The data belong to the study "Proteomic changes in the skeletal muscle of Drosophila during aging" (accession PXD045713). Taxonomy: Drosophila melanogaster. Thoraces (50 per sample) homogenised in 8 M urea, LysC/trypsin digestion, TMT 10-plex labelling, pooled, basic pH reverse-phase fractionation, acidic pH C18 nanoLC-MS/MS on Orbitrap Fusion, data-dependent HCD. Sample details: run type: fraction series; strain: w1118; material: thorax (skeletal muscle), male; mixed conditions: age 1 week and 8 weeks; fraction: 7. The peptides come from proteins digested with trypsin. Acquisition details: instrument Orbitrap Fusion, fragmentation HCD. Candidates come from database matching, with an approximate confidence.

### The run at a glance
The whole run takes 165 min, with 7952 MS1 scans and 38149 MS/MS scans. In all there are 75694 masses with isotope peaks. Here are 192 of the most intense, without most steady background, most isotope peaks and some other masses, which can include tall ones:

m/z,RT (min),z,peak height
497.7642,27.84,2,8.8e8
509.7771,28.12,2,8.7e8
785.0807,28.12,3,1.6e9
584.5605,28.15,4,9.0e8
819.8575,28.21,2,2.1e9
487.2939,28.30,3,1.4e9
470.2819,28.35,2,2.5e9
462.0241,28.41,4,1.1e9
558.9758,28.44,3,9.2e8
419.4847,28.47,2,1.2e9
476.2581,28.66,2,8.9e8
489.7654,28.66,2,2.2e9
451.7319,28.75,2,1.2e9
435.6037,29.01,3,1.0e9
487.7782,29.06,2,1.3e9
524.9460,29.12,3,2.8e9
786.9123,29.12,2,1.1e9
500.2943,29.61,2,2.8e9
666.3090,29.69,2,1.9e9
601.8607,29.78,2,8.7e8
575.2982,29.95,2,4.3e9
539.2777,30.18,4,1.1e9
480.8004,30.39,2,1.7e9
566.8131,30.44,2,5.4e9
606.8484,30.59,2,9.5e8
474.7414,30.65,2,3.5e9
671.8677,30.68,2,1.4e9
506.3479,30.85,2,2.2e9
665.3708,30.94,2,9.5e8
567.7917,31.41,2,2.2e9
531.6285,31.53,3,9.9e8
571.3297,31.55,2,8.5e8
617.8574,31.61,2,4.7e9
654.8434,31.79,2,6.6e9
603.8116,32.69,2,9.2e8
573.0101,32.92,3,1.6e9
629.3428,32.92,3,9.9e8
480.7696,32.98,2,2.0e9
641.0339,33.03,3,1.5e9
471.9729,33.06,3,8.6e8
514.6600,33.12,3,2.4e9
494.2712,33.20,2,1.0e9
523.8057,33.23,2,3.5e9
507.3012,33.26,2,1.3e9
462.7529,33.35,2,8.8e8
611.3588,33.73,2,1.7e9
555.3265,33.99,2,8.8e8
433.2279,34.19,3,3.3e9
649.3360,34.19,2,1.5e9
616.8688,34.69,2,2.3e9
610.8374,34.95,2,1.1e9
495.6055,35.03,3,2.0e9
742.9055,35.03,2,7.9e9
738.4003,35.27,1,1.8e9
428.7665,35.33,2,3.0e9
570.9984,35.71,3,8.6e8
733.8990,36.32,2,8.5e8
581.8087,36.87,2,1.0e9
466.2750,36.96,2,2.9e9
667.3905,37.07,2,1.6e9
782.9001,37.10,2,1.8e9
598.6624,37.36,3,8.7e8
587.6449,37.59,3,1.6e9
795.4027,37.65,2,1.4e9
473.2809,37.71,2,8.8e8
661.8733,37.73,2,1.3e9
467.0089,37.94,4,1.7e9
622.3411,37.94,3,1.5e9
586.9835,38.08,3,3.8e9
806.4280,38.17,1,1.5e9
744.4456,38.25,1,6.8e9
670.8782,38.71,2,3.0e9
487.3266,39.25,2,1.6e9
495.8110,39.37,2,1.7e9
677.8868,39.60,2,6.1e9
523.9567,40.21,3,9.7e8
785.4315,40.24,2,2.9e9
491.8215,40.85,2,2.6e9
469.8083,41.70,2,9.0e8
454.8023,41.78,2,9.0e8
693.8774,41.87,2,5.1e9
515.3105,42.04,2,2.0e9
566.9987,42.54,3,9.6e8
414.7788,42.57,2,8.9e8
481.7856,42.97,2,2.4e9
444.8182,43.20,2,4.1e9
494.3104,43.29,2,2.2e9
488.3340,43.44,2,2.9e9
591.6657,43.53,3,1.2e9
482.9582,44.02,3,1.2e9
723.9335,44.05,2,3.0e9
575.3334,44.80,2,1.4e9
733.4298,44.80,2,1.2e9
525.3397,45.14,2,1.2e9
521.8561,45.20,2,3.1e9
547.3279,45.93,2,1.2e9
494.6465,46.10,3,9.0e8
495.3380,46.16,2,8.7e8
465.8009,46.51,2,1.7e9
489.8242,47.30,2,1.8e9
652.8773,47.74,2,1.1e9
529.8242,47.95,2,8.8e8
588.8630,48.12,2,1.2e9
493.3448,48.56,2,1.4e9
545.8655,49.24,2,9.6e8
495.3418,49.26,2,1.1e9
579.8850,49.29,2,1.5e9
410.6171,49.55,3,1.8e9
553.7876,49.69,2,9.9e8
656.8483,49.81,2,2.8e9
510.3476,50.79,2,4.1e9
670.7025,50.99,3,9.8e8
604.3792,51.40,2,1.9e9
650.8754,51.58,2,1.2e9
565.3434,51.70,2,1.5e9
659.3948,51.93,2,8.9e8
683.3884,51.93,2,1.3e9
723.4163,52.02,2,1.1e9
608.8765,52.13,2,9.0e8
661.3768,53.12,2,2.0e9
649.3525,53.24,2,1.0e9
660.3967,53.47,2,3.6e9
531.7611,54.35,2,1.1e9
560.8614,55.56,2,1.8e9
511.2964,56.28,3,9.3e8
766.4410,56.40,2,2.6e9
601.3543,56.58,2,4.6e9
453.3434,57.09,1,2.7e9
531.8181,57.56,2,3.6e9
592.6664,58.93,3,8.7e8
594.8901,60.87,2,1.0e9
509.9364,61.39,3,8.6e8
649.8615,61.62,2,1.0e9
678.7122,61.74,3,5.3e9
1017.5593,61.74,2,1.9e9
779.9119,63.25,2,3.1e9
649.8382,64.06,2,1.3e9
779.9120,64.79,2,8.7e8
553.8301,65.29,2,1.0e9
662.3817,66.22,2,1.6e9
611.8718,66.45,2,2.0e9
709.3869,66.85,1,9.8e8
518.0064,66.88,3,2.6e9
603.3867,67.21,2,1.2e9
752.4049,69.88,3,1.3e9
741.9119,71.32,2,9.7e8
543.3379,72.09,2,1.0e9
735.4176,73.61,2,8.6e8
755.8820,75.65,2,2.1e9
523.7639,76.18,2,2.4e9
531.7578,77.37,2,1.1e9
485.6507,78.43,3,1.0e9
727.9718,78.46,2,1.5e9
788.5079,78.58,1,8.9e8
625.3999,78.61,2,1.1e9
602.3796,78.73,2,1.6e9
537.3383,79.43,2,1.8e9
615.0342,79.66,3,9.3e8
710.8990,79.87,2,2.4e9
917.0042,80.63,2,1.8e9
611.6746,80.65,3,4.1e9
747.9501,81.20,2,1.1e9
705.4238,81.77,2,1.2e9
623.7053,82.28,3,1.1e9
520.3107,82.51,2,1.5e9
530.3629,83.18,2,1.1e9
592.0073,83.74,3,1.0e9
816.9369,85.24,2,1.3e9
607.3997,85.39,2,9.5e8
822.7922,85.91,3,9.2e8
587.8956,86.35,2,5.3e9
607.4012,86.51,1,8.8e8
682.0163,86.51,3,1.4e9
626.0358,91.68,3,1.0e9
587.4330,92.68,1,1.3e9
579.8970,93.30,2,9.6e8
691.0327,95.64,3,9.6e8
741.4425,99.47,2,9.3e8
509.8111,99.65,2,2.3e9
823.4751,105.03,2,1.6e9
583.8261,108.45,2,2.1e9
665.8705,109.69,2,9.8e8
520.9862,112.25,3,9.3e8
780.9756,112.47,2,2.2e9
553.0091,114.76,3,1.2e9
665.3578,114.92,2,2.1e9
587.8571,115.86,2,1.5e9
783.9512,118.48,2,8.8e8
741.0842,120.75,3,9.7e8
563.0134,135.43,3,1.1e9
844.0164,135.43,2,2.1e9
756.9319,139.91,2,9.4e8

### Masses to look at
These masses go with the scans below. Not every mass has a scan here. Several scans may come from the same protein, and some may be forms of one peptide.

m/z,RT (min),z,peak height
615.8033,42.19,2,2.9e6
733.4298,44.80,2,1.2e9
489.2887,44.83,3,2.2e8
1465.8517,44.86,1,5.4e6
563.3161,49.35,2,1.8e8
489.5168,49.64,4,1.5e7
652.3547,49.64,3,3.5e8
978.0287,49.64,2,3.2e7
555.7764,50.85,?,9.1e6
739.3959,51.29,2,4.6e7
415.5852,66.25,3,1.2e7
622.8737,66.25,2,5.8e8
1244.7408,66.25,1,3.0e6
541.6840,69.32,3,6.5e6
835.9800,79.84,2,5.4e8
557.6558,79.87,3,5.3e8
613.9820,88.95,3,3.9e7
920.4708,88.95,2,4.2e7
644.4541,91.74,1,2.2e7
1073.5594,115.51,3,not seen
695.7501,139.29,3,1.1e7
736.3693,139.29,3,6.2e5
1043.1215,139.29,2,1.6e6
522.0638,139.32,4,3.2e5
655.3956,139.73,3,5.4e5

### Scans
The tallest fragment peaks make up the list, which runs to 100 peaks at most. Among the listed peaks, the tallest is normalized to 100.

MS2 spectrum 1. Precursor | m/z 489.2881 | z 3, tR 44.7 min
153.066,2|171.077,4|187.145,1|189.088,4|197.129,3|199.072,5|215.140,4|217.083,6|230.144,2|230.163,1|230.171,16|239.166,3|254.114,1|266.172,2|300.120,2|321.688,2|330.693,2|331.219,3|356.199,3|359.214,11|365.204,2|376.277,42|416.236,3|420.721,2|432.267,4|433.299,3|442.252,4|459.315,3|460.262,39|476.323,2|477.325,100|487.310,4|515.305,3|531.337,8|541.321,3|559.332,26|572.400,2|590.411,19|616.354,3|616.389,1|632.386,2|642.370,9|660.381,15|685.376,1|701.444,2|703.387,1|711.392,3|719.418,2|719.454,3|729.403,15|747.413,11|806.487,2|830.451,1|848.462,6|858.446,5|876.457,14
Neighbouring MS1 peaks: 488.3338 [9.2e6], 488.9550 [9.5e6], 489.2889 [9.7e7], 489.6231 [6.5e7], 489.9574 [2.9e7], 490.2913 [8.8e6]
Best match: [TMT6plex]-ETVTSEITK[TMT6plex]
Probability: 99%
What each peak is: 477.325 -> y2, 376.277 -> y1, 460.262 -> b2, 559.332 -> b3, 590.411 -> y3, 230.171 -> cleaved tag, 660.381 -> b4, 729.403 -> b5-H2O, 876.457 -> b6, 359.214 -> b1, 747.413 -> b5, 642.370 -> b4-H2O, 531.337 -> a3, 217.083 -> internal SE, 848.462 -> a6, 199.072 -> internal SE-H2O, 858.446 -> b6-H2O, 171.077 -> internal TS-H2O, 442.252 -> b2-H2O, 215.140 -> internal IT, 189.088 -> internal TS, 432.267 -> a2, 541.321 -> b3-H2O, 331.219 -> a1, 719.454 -> y4, 239.166 -> y2++, 197.129 -> internal IT-H2O, 459.315 -> y2-H2O, 719.418 -> a5, 701.444 -> y4-H2O, 806.487 -> y5, 632.386 -> a4, 572.400 -> y3-H2O, 187.145 -> internal IT-CO, 230.163 -> y2-H2O++

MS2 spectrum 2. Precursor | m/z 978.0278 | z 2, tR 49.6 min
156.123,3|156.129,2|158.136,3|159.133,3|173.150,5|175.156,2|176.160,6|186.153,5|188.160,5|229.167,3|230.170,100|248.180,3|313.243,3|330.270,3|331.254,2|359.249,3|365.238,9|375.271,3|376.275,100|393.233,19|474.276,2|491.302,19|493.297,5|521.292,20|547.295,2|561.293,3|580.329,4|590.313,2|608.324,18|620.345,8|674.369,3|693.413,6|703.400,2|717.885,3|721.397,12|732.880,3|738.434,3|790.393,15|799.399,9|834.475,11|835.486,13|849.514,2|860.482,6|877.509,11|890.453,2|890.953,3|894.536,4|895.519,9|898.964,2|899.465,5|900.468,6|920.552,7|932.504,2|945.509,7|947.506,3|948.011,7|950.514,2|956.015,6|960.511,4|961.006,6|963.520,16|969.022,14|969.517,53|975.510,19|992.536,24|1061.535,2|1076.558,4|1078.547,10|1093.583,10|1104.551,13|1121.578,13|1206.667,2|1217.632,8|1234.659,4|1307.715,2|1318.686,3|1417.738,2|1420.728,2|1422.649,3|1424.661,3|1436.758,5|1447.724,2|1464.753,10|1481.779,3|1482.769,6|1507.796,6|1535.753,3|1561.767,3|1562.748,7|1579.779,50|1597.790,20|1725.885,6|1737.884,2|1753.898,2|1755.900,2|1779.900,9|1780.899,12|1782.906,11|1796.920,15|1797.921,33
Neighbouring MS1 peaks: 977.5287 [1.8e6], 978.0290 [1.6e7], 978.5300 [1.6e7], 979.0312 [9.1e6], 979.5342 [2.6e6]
Best match: [TMT6plex]-YQSIRDEITEDK[TMT6plex]
Probability: 99%
What each peak is: 376.275 -> y1, 230.170 -> cleaved tag, 969.517 -> precursor-NH3++, 1579.779 -> b11, 992.536 -> b6, 521.292 -> b2, 491.302 -> y2, 393.233 -> b1, 975.510 -> b6-NH3, 608.324 -> b3, 963.520 -> y6, 790.393 -> b11++, 969.022 -> precursor-H2O++, 1121.578 -> b7, 1104.551 -> b7-NH3, 877.509 -> b5, 834.475 -> y5, 1464.753 -> b10, 1078.547 -> y7, 1093.583 -> a7, 365.238 -> a1, 620.345 -> y3, 1217.632 -> b8-NH3, 1562.748 -> b11-NH3, 945.509 -> y6-H2O, 860.482 -> b5-NH3, 1436.758 -> a10, 493.297 -> a2, 580.329 -> a3, 1234.659 -> b8, 1318.686 -> b9-NH3, 732.880 -> b10++, 561.293 -> b7++, 717.885 -> y10++, 359.249 -> y1-NH3, 1561.767 -> b11-H2O, 674.369 -> y9++, 590.313 -> b3-H2O, 1447.724 -> b10-NH3, 1206.667 -> a8, 703.400 -> b4-H2O, 474.276 -> y2-NH3, 849.514 -> a5, 1417.738 -> y10-NH3

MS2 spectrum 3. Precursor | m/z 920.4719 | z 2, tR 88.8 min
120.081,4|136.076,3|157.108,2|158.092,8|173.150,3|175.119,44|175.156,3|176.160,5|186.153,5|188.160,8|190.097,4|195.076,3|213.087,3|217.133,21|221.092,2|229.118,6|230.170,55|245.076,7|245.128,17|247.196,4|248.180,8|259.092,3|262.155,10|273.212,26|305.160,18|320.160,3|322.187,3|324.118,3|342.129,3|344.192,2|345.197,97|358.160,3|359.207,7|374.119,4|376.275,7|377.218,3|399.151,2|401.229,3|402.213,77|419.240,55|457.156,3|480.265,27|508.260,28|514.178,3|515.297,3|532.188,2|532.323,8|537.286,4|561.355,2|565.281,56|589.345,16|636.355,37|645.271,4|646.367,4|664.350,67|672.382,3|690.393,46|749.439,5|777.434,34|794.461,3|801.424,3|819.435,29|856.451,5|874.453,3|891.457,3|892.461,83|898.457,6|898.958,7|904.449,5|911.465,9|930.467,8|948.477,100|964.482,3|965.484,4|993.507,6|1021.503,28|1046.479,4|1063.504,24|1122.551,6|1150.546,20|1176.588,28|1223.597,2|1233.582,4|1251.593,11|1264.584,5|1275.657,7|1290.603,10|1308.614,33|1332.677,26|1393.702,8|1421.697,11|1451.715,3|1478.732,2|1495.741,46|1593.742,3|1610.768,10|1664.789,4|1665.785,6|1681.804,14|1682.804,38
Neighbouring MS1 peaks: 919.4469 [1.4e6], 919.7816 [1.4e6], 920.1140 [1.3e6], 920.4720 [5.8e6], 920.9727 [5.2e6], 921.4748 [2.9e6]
Best match: [TMT6plex]-DYGVLDEETGIPFR
Probability: 99%
What each peak is: 948.477 -> y8, 345.197 -> b1, 892.461 -> b6, 402.213 -> y3-NH3, 664.350 -> b4, 565.281 -> b3, 230.170 -> cleaved tag, 419.240 -> y3, 690.393 -> y6, 1495.741 -> y13, 175.119 -> y1, 636.355 -> a4, 777.434 -> b5, 1308.614 -> b10, 819.435 -> y7, 1176.588 -> y10, 508.260 -> b2, 1021.503 -> b7, 480.265 -> a2, 1332.677 -> y12, 1063.504 -> y9, 217.133 -> internal PF-CO, 1150.546 -> b8, 305.160 -> y2-NH3, 245.128 -> internal PF, 589.345 -> y5, 1421.697 -> b11, 1251.593 -> b9, 1290.603 -> b10-H2O, 911.465 -> precursor-H2O++, 1393.702 -> a11, 930.467 -> y8-H2O, 158.092 -> y1-NH3, 532.323 -> y4, 1275.657 -> y11, 245.076 -> internal DE, 1122.551 -> a8, 229.118 -> internal LD, 993.507 -> a7, 749.439 -> a5, 1046.479 -> y9-NH3, 537.286 -> a3, 374.119 -> internal DEE, 120.081 -> immonium F, 1233.582 -> b9-H2O, 322.187 -> y2, 801.424 -> y7-H2O, 672.382 -> y6-H2O, 515.297 -> y4-NH3, 358.160 -> internal LDE, 401.229 -> y3-H2O, 136.076 -> immonium Y, 874.453 -> b6-H2O, 320.160 -> internal YGV, 259.092 -> internal EE, 221.092 -> internal YG, 1223.597 -> a9, 157.108 -> y1-H2O

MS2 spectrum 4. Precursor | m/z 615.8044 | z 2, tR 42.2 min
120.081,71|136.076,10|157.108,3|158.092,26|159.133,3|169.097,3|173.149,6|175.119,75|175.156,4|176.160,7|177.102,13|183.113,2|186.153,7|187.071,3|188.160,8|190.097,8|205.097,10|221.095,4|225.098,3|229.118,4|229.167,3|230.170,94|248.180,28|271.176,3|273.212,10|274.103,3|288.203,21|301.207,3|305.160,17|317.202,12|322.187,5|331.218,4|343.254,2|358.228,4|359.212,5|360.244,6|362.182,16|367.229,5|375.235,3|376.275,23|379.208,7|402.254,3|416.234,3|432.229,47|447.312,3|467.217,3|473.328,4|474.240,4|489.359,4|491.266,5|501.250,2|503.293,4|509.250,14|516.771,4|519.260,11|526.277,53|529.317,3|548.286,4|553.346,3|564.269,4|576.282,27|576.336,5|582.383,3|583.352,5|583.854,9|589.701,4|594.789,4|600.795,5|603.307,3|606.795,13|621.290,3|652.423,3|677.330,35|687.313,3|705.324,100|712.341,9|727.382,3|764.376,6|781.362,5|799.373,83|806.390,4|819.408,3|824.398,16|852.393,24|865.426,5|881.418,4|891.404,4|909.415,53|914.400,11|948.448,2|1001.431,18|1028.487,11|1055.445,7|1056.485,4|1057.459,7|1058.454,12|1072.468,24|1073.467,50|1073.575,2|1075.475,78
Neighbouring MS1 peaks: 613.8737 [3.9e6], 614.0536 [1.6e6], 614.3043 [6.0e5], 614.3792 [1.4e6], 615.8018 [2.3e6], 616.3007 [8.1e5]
Best match: [TMT6plex]-SDSGEFGFR
Probability: 90%
What each peak is: 705.324 -> b5, 230.170 -> cleaved tag, 799.373 -> y7, 175.119 -> y1, 120.081 -> immonium F, 909.415 -> b7, 526.277 -> y4, 432.229 -> b2, 677.330 -> a5, 576.282 -> b4, 158.092 -> y1-NH3, 852.393 -> b6, 305.160 -> y2-NH3, 362.182 -> y3-NH3, 824.398 -> a6, 509.250 -> y4-NH3, 606.795 -> precursor-H2O++, 177.102 -> internal FG-CO, 317.202 -> b1, 1028.487 -> a8, 914.400 -> y8, 519.260 -> b3, 205.097 -> internal FG, 712.341 -> y6, 379.208 -> y3, 781.362 -> y7-H2O, 322.187 -> y2, 491.266 -> a3, 881.418 -> a7, 891.404 -> b7-H2O, 548.286 -> a4, 1056.485 -> b8, 687.313 -> b5-H2O, 274.103 -> internal SGE, 187.071 -> internal GE, 157.108 -> y1-H2O, 501.250 -> b3-H2O

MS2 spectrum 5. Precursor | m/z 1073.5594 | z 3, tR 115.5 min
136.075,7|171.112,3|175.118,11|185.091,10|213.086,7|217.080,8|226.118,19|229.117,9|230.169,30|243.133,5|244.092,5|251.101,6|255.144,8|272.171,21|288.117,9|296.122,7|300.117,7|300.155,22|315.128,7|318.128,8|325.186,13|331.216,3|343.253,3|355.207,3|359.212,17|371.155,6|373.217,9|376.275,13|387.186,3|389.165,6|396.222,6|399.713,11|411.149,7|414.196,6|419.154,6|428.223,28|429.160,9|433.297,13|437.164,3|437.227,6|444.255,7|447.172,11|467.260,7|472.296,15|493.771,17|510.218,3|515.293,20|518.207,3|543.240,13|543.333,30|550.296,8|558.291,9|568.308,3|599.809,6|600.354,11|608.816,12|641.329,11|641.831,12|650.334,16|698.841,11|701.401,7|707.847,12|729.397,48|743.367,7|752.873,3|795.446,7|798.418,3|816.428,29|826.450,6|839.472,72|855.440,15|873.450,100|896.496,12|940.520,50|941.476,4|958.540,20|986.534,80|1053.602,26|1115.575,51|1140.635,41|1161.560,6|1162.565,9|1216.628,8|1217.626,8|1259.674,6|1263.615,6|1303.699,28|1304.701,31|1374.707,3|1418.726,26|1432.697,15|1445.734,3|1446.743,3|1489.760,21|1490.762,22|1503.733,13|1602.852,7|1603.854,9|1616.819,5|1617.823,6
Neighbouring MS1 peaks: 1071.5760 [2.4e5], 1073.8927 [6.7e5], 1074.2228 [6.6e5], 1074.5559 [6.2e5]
Best match: [TMT6plex]-EIAGESGIETTDALLADYSITPQVAATPR
Probability: 99%
What each peak is: 873.450 -> b7, 986.534 -> b8, 839.472 -> y8, 1115.575 -> b9, 940.520 -> y9, 729.397 -> b5, 1140.635 -> y11, 1304.701 -> y12 isotope, 230.169 -> cleaved tag, 543.333 -> b3, 816.428 -> b6, 1303.699 -> y12, 1053.602 -> y10, 1418.726 -> y13, 1490.762 -> y14 isotope, 300.155 -> internal GIE, 272.171 -> y2, 1489.760 -> y14, 515.293 -> y5, 958.540 -> a8, 226.118 -> internal PQ, 359.212 -> b1, 1432.697 -> b12, 472.296 -> b2, 855.440 -> b7-H2O, 325.186 -> internal PQV, 1503.733 -> b13, 600.354 -> b4, 447.172 -> internal ETTD, 175.118 -> y1, 373.217 -> y3, 288.117 -> internal TDA, 1603.854 -> y15 isotope, 217.080 -> internal ES, 255.144 -> y2-NH3, 1217.626 -> b10 isotope, 1216.628 -> b10, 318.128 -> internal TTD, 300.117 -> internal TTD-H2O, 467.260 -> internal PQVAA, 136.075 -> immonium Y, 1602.852 -> y15, 444.255 -> y4, 701.401 -> a5, 251.101 -> internal YS, 389.165 -> internal TTDA, 1617.823 -> b14 isotope, 396.222 -> internal PQVA, 1616.819 -> b14, 243.133 -> internal IE, 331.216 -> a1, 568.308 -> internal PQVAAT, 171.112 -> internal GI, 437.164 -> internal ADYS, 798.418 -> b6-H2O, 355.207 -> y3-H2O, 387.186 -> internal ESGI

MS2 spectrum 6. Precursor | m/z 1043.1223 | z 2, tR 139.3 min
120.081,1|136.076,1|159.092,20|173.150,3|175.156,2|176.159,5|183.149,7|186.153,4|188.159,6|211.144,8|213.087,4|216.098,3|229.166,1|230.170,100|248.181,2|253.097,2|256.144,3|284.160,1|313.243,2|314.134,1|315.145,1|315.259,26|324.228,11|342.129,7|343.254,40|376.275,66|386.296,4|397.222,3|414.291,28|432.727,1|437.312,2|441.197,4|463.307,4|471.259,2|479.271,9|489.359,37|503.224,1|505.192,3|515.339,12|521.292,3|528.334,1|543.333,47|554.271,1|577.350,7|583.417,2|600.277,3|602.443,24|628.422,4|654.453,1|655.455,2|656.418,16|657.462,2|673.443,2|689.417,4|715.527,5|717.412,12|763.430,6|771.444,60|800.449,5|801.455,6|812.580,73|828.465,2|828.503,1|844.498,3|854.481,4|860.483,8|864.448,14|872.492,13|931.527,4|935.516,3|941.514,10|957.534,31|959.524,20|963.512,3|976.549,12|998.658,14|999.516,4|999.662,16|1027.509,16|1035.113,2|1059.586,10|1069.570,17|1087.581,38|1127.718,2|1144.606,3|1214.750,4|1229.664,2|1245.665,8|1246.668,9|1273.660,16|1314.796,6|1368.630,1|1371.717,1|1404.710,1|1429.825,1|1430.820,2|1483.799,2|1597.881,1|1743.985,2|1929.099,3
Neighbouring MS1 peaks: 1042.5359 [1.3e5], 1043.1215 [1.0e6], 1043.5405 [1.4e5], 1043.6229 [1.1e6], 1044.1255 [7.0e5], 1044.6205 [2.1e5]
Best match: [TMT6plex]-IAELDTSQWPLLLK[TMT6plex]
Probability: 99%
What each peak is: 230.170 -> cleaved tag, 812.580 -> y5, 376.275 -> y1, 771.444 -> b5, 543.333 -> b3, 343.254 -> b1, 1087.581 -> b8, 489.359 -> y2, 414.291 -> b2, 315.259 -> a1, 602.443 -> y3, 159.092 -> immonium W, 959.524 -> b7, 1069.570 -> b8-H2O, 1273.660 -> b9, 656.418 -> b4, 999.662 -> y6 isotope, 998.658 -> y6, 872.492 -> b6, 515.339 -> a3, 324.228 -> internal PLL, 1059.586 -> a8, 941.514 -> b7-H2O, 1246.668 -> a9 isotope, 211.144 -> internal PL, 1245.665 -> a9, 183.149 -> internal PL-CO, 1314.796 -> y9, 715.527 -> y4, 854.481 -> b6-H2O, 931.527 -> a7, 628.422 -> a4, 386.296 -> a2, 216.098 -> internal SQ, 397.222 -> internal WPL, 844.498 -> a6, 1483.799 -> b11, 437.312 -> internal PLLL, 1430.820 -> y10 isotope, 315.145 -> internal QW, 503.224 -> internal TSQW, 1429.825 -> y10

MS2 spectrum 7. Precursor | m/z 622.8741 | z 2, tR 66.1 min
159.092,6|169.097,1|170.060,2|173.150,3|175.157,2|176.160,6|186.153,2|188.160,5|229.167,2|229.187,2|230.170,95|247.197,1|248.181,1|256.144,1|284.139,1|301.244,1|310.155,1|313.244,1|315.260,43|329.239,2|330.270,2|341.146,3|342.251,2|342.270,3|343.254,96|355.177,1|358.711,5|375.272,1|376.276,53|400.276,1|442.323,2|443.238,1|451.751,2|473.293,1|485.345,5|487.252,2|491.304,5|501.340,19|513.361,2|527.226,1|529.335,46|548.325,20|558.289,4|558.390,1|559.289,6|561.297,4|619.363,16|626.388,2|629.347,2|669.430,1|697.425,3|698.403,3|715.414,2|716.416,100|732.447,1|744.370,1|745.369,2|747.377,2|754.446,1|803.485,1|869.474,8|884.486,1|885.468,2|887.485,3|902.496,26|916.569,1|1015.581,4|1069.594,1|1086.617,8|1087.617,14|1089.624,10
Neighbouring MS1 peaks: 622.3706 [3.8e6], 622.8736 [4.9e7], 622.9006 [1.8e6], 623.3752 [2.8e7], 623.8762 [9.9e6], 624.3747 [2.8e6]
Best match: [TMT6plex]-LWPAGDK[TMT6plex]
Probability: 99%
What each peak is: 716.416 -> y5, 343.254 -> b1, 230.170 -> cleaved tag, 376.276 -> y1, 529.335 -> b2, 315.260 -> a1, 902.496 -> y6, 548.325 -> y3, 501.340 -> a2, 619.363 -> y4, 869.474 -> b6, 159.092 -> immonium W, 491.304 -> y2, 358.711 -> y5++, 697.425 -> b4, 341.146 -> internal PAGD, 698.403 -> y5-H2O, 885.468 -> y6-NH3, 626.388 -> b3, 451.751 -> y6++, 443.238 -> y6-NH3++, 669.430 -> a4, 884.486 -> y6-H2O, 754.446 -> b5, 169.097 -> internal PA, 355.177 -> internal WPA, 473.293 -> y2-H2O, 256.144 -> internal WP-CO, 284.139 -> internal WP

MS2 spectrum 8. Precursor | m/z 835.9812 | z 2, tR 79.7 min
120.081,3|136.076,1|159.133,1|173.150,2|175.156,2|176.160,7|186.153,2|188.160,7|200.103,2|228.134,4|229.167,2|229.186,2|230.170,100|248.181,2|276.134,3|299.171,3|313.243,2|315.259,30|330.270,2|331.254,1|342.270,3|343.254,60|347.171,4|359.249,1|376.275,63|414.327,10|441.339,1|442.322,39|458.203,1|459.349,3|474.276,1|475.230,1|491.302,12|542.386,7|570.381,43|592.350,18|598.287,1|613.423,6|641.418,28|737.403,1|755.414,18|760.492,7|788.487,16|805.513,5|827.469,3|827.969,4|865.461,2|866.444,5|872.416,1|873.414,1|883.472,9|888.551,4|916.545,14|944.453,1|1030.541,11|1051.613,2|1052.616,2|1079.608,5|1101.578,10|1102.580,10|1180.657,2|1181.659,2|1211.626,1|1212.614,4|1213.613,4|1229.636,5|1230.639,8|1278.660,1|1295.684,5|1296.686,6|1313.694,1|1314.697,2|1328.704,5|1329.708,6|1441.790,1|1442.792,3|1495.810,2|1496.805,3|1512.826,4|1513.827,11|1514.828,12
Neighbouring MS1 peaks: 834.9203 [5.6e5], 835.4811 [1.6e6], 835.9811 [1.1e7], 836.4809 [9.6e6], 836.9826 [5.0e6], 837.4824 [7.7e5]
Best match: [TMT6plex]-LVQAFQYTDK[TMT6plex]
Probability: 99%
What each peak is: 230.170 -> cleaved tag, 376.275 -> y1, 343.254 -> b1, 570.381 -> b3, 442.322 -> b2, 315.259 -> a1, 641.418 -> b4, 755.414 -> y4, 592.350 -> y3, 788.487 -> b5, 916.545 -> b6, 491.302 -> y2, 1030.541 -> y6, 1102.580 -> y7 isotope, 414.327 -> a2, 1101.578 -> y7, 883.472 -> y5, 1230.639 -> y8 isotope, 542.386 -> a3, 760.492 -> a5, 1329.708 -> y9 isotope, 613.423 -> a4, 1296.686 -> b9 isotope, 1229.636 -> y8, 1328.704 -> y9, 1295.684 -> b9, 1079.608 -> b7, 866.444 -> y5-NH3, 347.171 -> internal QAF, 827.969 -> precursor-NH3++ isotope, 888.551 -> a6, 1213.613 -> y8-NH3 isotope, 228.134 -> internal VQ, 1212.614 -> y8-NH3, 299.171 -> internal VQA, 276.134 -> internal FQ, 827.469 -> precursor-NH3++, 120.081 -> immonium F, 865.461 -> y5-H2O, 1181.659 -> b8 isotope, 1052.616 -> a7 isotope, 1051.613 -> a7, 1180.657 -> b8, 200.103 -> internal QA, 359.249 -> y1-NH3, 1211.626 -> y8-H2O, 1278.660 -> b9-NH3, 737.403 -> y4-H2O, 474.276 -> y2-NH3, 136.076 -> immonium Y, 475.230 -> internal QAFQ

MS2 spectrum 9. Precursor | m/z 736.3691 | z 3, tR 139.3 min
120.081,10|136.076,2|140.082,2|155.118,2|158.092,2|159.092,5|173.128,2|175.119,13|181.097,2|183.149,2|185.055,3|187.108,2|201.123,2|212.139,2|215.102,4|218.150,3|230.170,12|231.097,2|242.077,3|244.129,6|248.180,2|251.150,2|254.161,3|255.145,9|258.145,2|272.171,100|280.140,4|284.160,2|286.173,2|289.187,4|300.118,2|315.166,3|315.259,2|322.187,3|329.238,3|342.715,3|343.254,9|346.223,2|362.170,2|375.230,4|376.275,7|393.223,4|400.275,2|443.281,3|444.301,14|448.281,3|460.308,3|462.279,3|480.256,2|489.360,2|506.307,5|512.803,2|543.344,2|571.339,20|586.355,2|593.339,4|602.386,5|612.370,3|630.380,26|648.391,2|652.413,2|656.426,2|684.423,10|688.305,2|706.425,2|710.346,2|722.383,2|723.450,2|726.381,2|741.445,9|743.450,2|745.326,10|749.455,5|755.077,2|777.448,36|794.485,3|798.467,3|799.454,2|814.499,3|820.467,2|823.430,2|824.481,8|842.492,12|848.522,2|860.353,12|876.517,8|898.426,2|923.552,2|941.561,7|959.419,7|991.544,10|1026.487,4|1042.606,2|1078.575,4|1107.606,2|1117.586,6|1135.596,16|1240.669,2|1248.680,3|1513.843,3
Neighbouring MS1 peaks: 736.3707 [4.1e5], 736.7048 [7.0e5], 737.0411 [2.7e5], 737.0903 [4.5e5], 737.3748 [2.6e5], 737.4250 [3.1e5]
Best match: [TMT6plex]-LTWFVDSGLVDGWDDPR
Probability: 99%
What each peak is: 272.171 -> y2, 777.448 -> b4, 630.380 -> b3, 1135.596 -> b8, 444.301 -> b2, 175.119 -> y1, 230.170 -> cleaved tag, 860.353 -> y7, 745.326 -> y6, 991.544 -> b6, 120.081 -> immonium F, 255.145 -> y2-NH3, 343.254 -> b1, 876.517 -> b5, 959.419 -> y8, 1117.586 -> b8-H2O, 602.386 -> a3, 749.455 -> a4, 159.092 -> immonium W, 1078.575 -> b7, 215.102 -> internal VD, 254.161 -> y2-H2O, 612.370 -> b3-H2O, 1248.680 -> b9, 688.305 -> y5, 848.522 -> a5, 258.145 -> internal SGL, 187.108 -> internal VD-CO, 315.259 -> a1, 362.170 -> internal FVD, 1107.606 -> a8, 158.092 -> y1-NH3

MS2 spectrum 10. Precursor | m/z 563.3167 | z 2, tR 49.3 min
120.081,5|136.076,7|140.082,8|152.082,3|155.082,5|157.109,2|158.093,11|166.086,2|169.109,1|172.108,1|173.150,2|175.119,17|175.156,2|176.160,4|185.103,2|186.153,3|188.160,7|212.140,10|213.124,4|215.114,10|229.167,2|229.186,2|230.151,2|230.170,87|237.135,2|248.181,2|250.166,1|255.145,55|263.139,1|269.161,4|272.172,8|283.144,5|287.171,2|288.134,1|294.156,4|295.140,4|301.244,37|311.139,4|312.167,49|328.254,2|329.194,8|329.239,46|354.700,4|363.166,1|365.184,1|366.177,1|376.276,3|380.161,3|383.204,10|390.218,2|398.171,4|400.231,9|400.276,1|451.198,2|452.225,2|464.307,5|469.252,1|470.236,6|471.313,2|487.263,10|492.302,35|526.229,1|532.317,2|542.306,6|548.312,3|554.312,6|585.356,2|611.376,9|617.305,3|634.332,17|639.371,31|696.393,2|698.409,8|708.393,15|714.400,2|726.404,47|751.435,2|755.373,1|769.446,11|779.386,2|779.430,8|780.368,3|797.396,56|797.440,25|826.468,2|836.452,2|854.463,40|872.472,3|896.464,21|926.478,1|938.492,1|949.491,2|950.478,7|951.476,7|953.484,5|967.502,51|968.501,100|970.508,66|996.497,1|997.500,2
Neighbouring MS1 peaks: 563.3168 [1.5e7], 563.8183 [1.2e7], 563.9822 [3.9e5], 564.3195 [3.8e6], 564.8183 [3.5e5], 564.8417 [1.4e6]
Best match: [TMT6plex]-VYFSAGPR
Probability: 99%
What each peak is: 230.170 -> cleaved tag, 797.396 -> y7, 255.145 -> y2-NH3, 312.167 -> y3-NH3, 726.404 -> b4, 329.239 -> b1, 854.463 -> b6, 301.244 -> a1, 492.302 -> b2, 639.371 -> b3, 797.440 -> b5, 175.119 -> y1, 634.332 -> y6, 708.393 -> b4-H2O, 158.093 -> y1-NH3, 769.446 -> a5, 487.263 -> y5, 383.204 -> y4-NH3, 400.231 -> y4, 611.376 -> a3, 272.172 -> y2, 329.194 -> y3, 779.430 -> b5-H2O, 698.409 -> a4, 136.076 -> immonium Y, 554.312 -> precursor-H2O++, 470.236 -> y5-NH3, 464.307 -> a2, 155.082 -> internal GP, 120.081 -> immonium F, 283.144 -> internal YF-CO, 311.139 -> internal YF, 398.171 -> internal YFS, 380.161 -> internal YFS-H2O, 780.368 -> y7-NH3, 617.305 -> y6-NH3, 826.468 -> a6, 157.109 -> y1-H2O, 779.386 -> y7-H2O, 836.452 -> b6-H2O, 363.166 -> internal FSAG, 469.252 -> y5-H2O

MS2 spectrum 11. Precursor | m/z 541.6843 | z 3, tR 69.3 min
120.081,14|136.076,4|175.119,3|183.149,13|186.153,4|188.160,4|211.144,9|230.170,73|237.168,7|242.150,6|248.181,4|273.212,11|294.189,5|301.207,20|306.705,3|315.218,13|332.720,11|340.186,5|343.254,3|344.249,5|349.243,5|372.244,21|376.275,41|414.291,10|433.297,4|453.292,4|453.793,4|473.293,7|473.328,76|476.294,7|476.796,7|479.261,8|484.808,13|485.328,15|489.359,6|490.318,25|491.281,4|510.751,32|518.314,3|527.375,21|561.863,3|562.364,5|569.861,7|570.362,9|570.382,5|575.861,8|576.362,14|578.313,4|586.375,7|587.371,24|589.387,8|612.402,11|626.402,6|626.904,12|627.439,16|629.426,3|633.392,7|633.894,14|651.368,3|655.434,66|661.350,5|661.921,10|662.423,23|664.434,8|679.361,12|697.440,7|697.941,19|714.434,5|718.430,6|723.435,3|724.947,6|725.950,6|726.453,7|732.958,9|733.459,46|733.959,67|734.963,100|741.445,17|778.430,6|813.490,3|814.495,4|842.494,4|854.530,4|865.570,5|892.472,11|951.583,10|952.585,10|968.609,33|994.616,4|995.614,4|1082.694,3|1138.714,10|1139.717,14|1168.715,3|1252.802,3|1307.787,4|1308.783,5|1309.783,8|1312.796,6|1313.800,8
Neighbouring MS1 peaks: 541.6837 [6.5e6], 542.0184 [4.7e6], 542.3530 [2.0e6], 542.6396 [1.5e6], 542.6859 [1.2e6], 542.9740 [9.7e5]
Best match: [TMT6plex]-GVPLRLEVGPK[TMT6plex]
Probability: 75%
What each peak is: 473.328 -> y2, 230.170 -> cleaved tag, 376.275 -> y1, 741.445 -> y5-NH3, 315.218 -> y4++, 612.402 -> y4-NH3, 575.861 -> b9++, 237.168 -> y2++, 562.364 -> y8-NH3++, 865.570 -> b6, 433.297 -> b6++, 995.614 -> b7 isotope, 854.530 -> y6-NH3, 994.616 -> b7, 306.705 -> y4-NH3++, 561.863 -> y8-H2O++, 629.426 -> y4

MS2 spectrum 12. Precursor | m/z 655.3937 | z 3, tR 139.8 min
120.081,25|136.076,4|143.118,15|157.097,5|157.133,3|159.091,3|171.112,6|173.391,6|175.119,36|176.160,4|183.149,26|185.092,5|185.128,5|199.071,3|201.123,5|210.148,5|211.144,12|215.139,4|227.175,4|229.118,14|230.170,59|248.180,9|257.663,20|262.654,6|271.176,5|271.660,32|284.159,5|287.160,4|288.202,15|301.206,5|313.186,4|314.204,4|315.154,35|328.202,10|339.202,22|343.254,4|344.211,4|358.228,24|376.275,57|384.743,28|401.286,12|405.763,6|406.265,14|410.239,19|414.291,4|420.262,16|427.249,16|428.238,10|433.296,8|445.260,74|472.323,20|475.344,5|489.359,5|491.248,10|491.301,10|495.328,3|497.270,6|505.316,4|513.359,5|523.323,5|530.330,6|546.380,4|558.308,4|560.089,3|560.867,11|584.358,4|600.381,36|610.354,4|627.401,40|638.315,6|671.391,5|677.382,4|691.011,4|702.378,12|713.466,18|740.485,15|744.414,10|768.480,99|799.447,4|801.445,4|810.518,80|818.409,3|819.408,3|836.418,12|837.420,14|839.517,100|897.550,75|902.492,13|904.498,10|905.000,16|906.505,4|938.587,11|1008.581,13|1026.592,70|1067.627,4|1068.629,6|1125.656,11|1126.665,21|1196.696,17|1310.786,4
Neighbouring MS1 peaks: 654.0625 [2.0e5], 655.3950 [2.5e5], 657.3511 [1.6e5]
Best match: [TMT6plex]-QSPILAVESPLQAILR
Probability: 99%
What each peak is: 839.517 -> b6, 768.480 -> b5, 810.518 -> y7, 897.550 -> y8, 445.260 -> b2, 1026.592 -> y9, 230.170 -> cleaved tag, 600.381 -> y5, 175.119 -> y1, 183.149 -> internal PI-CO, 358.228 -> b1, 339.202 -> internal PLQ, 472.323 -> y4, 410.239 -> internal PLQA, 713.466 -> y6, 1196.696 -> y11, 427.249 -> b2-H2O, 143.118 -> internal AV-CO, 288.202 -> y2, 740.485 -> a5, 229.118 -> internal VE, 1008.581 -> y9-H2O, 211.144 -> internal PI, 401.286 -> y3, 1125.656 -> y10, 938.587 -> b7, 428.238 -> b2-NH3, 405.763 -> y7++, 171.112 -> internal AV, 185.092 -> internal SP, 271.176 -> y2-NH3, 157.097 -> internal SP-CO, 201.123 -> internal VE-CO, 185.128 -> internal LA, 523.323 -> internal PLQAI, 313.186 -> internal LQA, 1067.627 -> b8, 227.175 -> internal IL, 157.133 -> internal LA-CO

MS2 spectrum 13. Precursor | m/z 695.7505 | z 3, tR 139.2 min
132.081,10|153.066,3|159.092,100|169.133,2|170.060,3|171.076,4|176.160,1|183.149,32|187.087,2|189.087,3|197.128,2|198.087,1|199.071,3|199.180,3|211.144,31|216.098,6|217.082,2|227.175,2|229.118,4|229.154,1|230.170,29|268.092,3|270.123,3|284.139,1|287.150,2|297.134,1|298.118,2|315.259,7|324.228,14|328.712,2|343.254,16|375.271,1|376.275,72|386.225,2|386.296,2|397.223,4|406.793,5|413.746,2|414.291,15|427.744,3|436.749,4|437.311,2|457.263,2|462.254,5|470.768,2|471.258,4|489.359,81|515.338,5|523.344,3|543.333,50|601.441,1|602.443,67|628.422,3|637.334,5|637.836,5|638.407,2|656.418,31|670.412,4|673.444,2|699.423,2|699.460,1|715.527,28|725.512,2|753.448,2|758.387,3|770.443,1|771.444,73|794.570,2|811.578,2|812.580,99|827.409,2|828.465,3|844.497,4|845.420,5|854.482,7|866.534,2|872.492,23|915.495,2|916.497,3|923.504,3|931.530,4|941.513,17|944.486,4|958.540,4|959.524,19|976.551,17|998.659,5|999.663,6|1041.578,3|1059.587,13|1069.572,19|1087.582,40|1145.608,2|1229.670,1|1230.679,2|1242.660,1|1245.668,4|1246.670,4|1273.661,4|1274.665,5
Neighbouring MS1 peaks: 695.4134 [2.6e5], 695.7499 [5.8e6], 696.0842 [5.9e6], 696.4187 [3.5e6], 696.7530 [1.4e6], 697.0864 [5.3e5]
The same neutral mass as scan 6, in a different charge state and at about the same time. Recurring here: scan 6's b8, b9, y1, y2, y3, y4, y5 and y6.
Best match: [TMT6plex]-IAELDTSQWPLLLK[TMT6plex]
Probability: 99%
What each peak is: 159.092 -> immonium W, 812.580 -> y5, 489.359 -> y2, 771.444 -> b5, 376.275 -> y1, 602.443 -> y3, 543.333 -> b3, 1087.582 -> b8, 183.149 -> internal PL-CO, 656.418 -> b4, 211.144 -> internal PL, 230.170 -> cleaved tag, 715.527 -> y4, 872.492 -> b6, 1069.572 -> b8-H2O, 959.524 -> b7, 941.513 -> b7-H2O, 343.254 -> b1, 414.291 -> b2, 324.228 -> internal PLL, 1059.587 -> a8, 315.259 -> a1, 854.482 -> b6-H2O, 999.663 -> y6 isotope, 216.098 -> internal SQ, 998.659 -> y6, 406.793 -> y5++, 1274.665 -> b9 isotope, 515.338 -> a3, 397.223 -> internal WPL, 229.118 -> internal LD, 931.530 -> a7, 1246.670 -> a9 isotope, 171.076 -> internal TS-H2O, 1245.668 -> a9, 1273.661 -> b9, 844.497 -> a6, 628.422 -> a4, 199.071 -> internal DT-H2O, 189.087 -> internal TS, 199.180 -> internal LL-CO, 638.407 -> b4-H2O, 217.082 -> internal DT, 437.311 -> internal PLLL, 386.296 -> a2, 227.175 -> internal LL, 198.087 -> internal SQ-H2O, 284.139 -> internal WP

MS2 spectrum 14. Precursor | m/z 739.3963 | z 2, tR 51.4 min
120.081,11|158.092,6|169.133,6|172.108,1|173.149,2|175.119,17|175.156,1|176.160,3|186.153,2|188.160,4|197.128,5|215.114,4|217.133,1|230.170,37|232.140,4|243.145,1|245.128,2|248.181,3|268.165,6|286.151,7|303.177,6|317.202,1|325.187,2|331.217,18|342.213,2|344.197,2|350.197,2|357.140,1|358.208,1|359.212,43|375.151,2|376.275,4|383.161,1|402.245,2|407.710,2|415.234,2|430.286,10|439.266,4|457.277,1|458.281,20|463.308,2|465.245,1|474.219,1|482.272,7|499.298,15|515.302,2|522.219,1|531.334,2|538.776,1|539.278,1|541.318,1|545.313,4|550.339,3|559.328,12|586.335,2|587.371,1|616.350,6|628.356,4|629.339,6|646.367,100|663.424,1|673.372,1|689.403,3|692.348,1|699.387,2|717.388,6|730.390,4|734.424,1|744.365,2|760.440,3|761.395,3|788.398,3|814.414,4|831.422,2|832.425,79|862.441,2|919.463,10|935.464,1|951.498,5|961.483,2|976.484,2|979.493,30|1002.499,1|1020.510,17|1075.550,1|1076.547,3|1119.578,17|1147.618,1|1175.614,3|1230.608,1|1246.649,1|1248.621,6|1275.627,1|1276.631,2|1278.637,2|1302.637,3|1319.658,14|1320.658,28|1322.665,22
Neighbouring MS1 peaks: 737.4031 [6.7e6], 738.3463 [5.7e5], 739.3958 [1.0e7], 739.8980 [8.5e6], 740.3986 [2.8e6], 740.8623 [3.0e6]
Best match: [TMT6plex]-EVTGTDFPVAGR
Probability: 99%
What each peak is: 646.367 -> y6, 832.425 -> b6, 359.212 -> b1, 230.170 -> cleaved tag, 979.493 -> b7, 458.281 -> b2, 331.217 -> a1, 1020.510 -> y10, 1119.578 -> y11, 175.119 -> y1, 499.298 -> y5, 559.328 -> b3, 120.081 -> immonium F, 430.286 -> a2, 919.463 -> y9, 286.151 -> y3-NH3, 482.272 -> y5-NH3, 158.092 -> y1-NH3, 629.339 -> y6-NH3, 616.350 -> b4, 169.133 -> internal PV-CO, 303.177 -> y3, 268.165 -> internal PVA, 197.128 -> internal PV, 951.498 -> a7, 730.390 -> precursor-H2O++, 814.414 -> b6-H2O, 232.140 -> y2, 215.114 -> y2-NH3, 1175.614 -> b9, 761.395 -> y7, 1076.547 -> b8, 245.128 -> internal FP, 862.441 -> y8, 415.234 -> internal FPVA, 375.151 -> internal TGTD, 344.197 -> internal FPV, 699.387 -> b5-H2O, 531.334 -> a3, 744.365 -> y7-NH3, 961.483 -> b7-H2O, 325.187 -> internal PVAG, 402.245 -> y4, 1147.618 -> a9, 1002.499 -> y10-H2O, 1246.649 -> b10, 217.133 -> internal FP-CO, 541.318 -> b3-H2O

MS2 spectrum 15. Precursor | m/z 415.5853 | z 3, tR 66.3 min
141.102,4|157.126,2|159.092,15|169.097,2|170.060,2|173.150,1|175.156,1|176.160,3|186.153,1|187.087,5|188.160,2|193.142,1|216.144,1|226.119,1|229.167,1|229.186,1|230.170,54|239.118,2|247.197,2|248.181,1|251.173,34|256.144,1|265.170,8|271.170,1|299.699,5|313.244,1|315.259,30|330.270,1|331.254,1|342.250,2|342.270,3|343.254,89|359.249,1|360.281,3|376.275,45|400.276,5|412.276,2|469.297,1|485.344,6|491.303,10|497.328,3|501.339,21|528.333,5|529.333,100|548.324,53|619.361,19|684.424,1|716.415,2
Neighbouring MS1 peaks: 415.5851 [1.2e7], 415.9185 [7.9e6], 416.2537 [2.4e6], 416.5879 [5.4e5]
Same neutral mass as scan 7, at another charge and at about the same time. The peaks in common include scan 7's b1, b2, y1, y2, y3, y4 and y5.
Best match: [TMT6plex]-LWPAGDK[TMT6plex]
Probability: 99%
What each peak is: 529.333 -> b2, 343.254 -> b1, 230.170 -> cleaved tag, 548.324 -> y3, 376.275 -> y1, 315.259 -> a1, 501.339 -> a2, 619.361 -> y4, 159.092 -> immonium W, 491.303 -> y2, 141.102 -> internal PA-CO, 169.097 -> internal PA, 716.415 -> y5, 359.249 -> y1-NH3, 226.119 -> internal PAG

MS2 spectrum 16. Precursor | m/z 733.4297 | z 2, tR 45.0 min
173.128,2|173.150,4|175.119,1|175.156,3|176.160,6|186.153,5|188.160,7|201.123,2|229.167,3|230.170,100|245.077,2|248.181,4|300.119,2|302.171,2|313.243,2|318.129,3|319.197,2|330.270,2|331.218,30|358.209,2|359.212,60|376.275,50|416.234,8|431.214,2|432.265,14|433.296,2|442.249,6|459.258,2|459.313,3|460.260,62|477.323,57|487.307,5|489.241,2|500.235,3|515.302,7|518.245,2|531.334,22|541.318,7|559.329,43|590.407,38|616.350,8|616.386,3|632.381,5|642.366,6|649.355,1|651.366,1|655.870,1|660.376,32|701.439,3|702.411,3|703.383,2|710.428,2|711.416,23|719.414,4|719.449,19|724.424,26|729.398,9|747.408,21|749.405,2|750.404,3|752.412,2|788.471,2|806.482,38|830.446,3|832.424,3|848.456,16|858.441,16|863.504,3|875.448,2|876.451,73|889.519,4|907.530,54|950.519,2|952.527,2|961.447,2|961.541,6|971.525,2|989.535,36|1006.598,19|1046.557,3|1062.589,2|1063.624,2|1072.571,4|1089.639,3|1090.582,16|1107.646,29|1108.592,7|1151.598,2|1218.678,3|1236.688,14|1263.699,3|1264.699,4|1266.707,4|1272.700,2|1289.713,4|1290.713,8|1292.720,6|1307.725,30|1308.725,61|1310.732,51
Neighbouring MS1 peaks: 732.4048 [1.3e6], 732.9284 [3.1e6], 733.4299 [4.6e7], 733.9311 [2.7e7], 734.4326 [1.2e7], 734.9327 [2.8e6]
The same neutral mass as scan 1, at another charge and at about the same time. Recurring here: that scan's b4, b5, b6, y1, y2, y3, y4 and y5.
Best match: [TMT6plex]-ETVTSEITK[TMT6plex]
Probability: 99%
What each peak is: 230.170 -> cleaved tag, 876.451 -> b6, 460.260 -> b2, 359.212 -> b1, 477.323 -> y2, 907.530 -> y6, 376.275 -> y1, 559.329 -> b3, 590.407 -> y3, 806.482 -> y5, 989.535 -> b7, 660.376 -> b4, 331.218 -> a1, 1107.646 -> y8, 724.424 -> precursor-H2O++, 531.334 -> a3, 747.408 -> b5, 1006.598 -> y7, 719.449 -> y4, 858.441 -> b6-H2O, 848.456 -> a6, 1090.582 -> b8, 432.265 -> a2, 729.398 -> b5-H2O, 541.318 -> b3-H2O, 642.366 -> b4-H2O, 961.541 -> a7, 442.249 -> b2-H2O, 632.381 -> a4, 1072.571 -> b8-H2O, 719.414 -> a5, 889.519 -> y6-H2O, 701.439 -> y4-H2O, 318.129 -> internal TSE, 1089.639 -> y8-H2O, 459.313 -> y2-H2O, 788.471 -> y5-H2O, 201.123 -> internal TV, 173.128 -> internal TV-CO, 300.119 -> internal TSE-H2O, 971.525 -> b7-H2O, 302.171 -> internal TVT, 431.214 -> internal TSEI, 1062.589 -> a8

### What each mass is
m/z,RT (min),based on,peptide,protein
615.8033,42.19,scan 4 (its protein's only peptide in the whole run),[TMT6plex]-SDSGEFGFR,"Uncharacterized protein, isoform E (M9PC26) (rests on one peptide)"
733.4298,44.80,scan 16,[TMT6plex]-ETVTSEITK[TMT6plex],PMCA
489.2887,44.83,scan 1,[TMT6plex]-ETVTSEITK[TMT6plex],PMCA
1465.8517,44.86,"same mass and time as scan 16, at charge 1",[TMT6plex]-ETVTSEITK[TMT6plex],PMCA
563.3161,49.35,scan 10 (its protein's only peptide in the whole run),[TMT6plex]-VYFSAGPR,Scox (rests on one peptide)
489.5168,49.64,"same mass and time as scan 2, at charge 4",[TMT6plex]-YQSIRDEITEDK[TMT6plex],PMCA
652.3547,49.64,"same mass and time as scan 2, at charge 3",[TMT6plex]-YQSIRDEITEDK[TMT6plex],PMCA
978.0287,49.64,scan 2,[TMT6plex]-YQSIRDEITEDK[TMT6plex],PMCA
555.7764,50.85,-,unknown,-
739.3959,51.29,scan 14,[TMT6plex]-EVTGTDFPVAGR,GluProRS
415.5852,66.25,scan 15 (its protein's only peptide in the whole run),[TMT6plex]-LWPAGDK[TMT6plex],Paics (rests on one peptide)
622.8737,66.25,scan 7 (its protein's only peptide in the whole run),[TMT6plex]-LWPAGDK[TMT6plex],Paics (rests on one peptide)
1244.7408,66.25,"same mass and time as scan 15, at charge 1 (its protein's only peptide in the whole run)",[TMT6plex]-LWPAGDK[TMT6plex],Paics (rests on one peptide)
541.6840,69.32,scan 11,[TMT6plex]-GVPLRLEVGPK[TMT6plex] (uncertain),"GluProRS, if the peptide is right"
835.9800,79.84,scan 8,[TMT6plex]-LVQAFQYTDK[TMT6plex],Prx2
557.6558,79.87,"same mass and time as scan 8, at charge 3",[TMT6plex]-LVQAFQYTDK[TMT6plex],Prx2
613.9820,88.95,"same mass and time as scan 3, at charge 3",[TMT6plex]-DYGVLDEETGIPFR,Prx2
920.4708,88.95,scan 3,[TMT6plex]-DYGVLDEETGIPFR,Prx2
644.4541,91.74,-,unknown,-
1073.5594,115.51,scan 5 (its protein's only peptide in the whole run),[TMT6plex]-EIAGESGIETTDALLADYSITPQVAATPR,Cdc5 (rests on one peptide)
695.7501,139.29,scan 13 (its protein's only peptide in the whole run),[TMT6plex]-IAELDTSQWPLLLK[TMT6plex],Nop60B (rests on one peptide)
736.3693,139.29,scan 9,[TMT6plex]-LTWFVDSGLVDGWDDPR,GluProRS
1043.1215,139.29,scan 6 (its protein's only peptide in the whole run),[TMT6plex]-IAELDTSQWPLLLK[TMT6plex],Nop60B (rests on one peptide)
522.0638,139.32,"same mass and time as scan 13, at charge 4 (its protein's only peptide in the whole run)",[TMT6plex]-IAELDTSQWPLLLK[TMT6plex],Nop60B (rests on one peptide)
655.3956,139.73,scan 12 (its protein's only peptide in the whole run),[TMT6plex]-QSPILAVESPLQAILR,"Uncharacterized protein, isoform M (M9PF57) (rests on one peptide)"

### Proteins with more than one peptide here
- Scans 1, 2 and 16: 2 peptides of Calcium-transporting ATPase (PMCA, Q59DP9). These scans cover residues 314-322 and 544-555 of its 1255 residues.
- Scans 3 and 8: 2 peptides of Peroxiredoxin 2 (Prx2, Q9V3P0). These scans cover residues 110-123 and 154-163 of its 194 residues.
- Scans 9 and 14: 2 peptides of Bifunctional glutamate/proline--tRNA ligase (GluProRS, P28668). These scans cover residues 444-460 and 1162-1173 of its 1714 residues. Scan 11 may belong here too.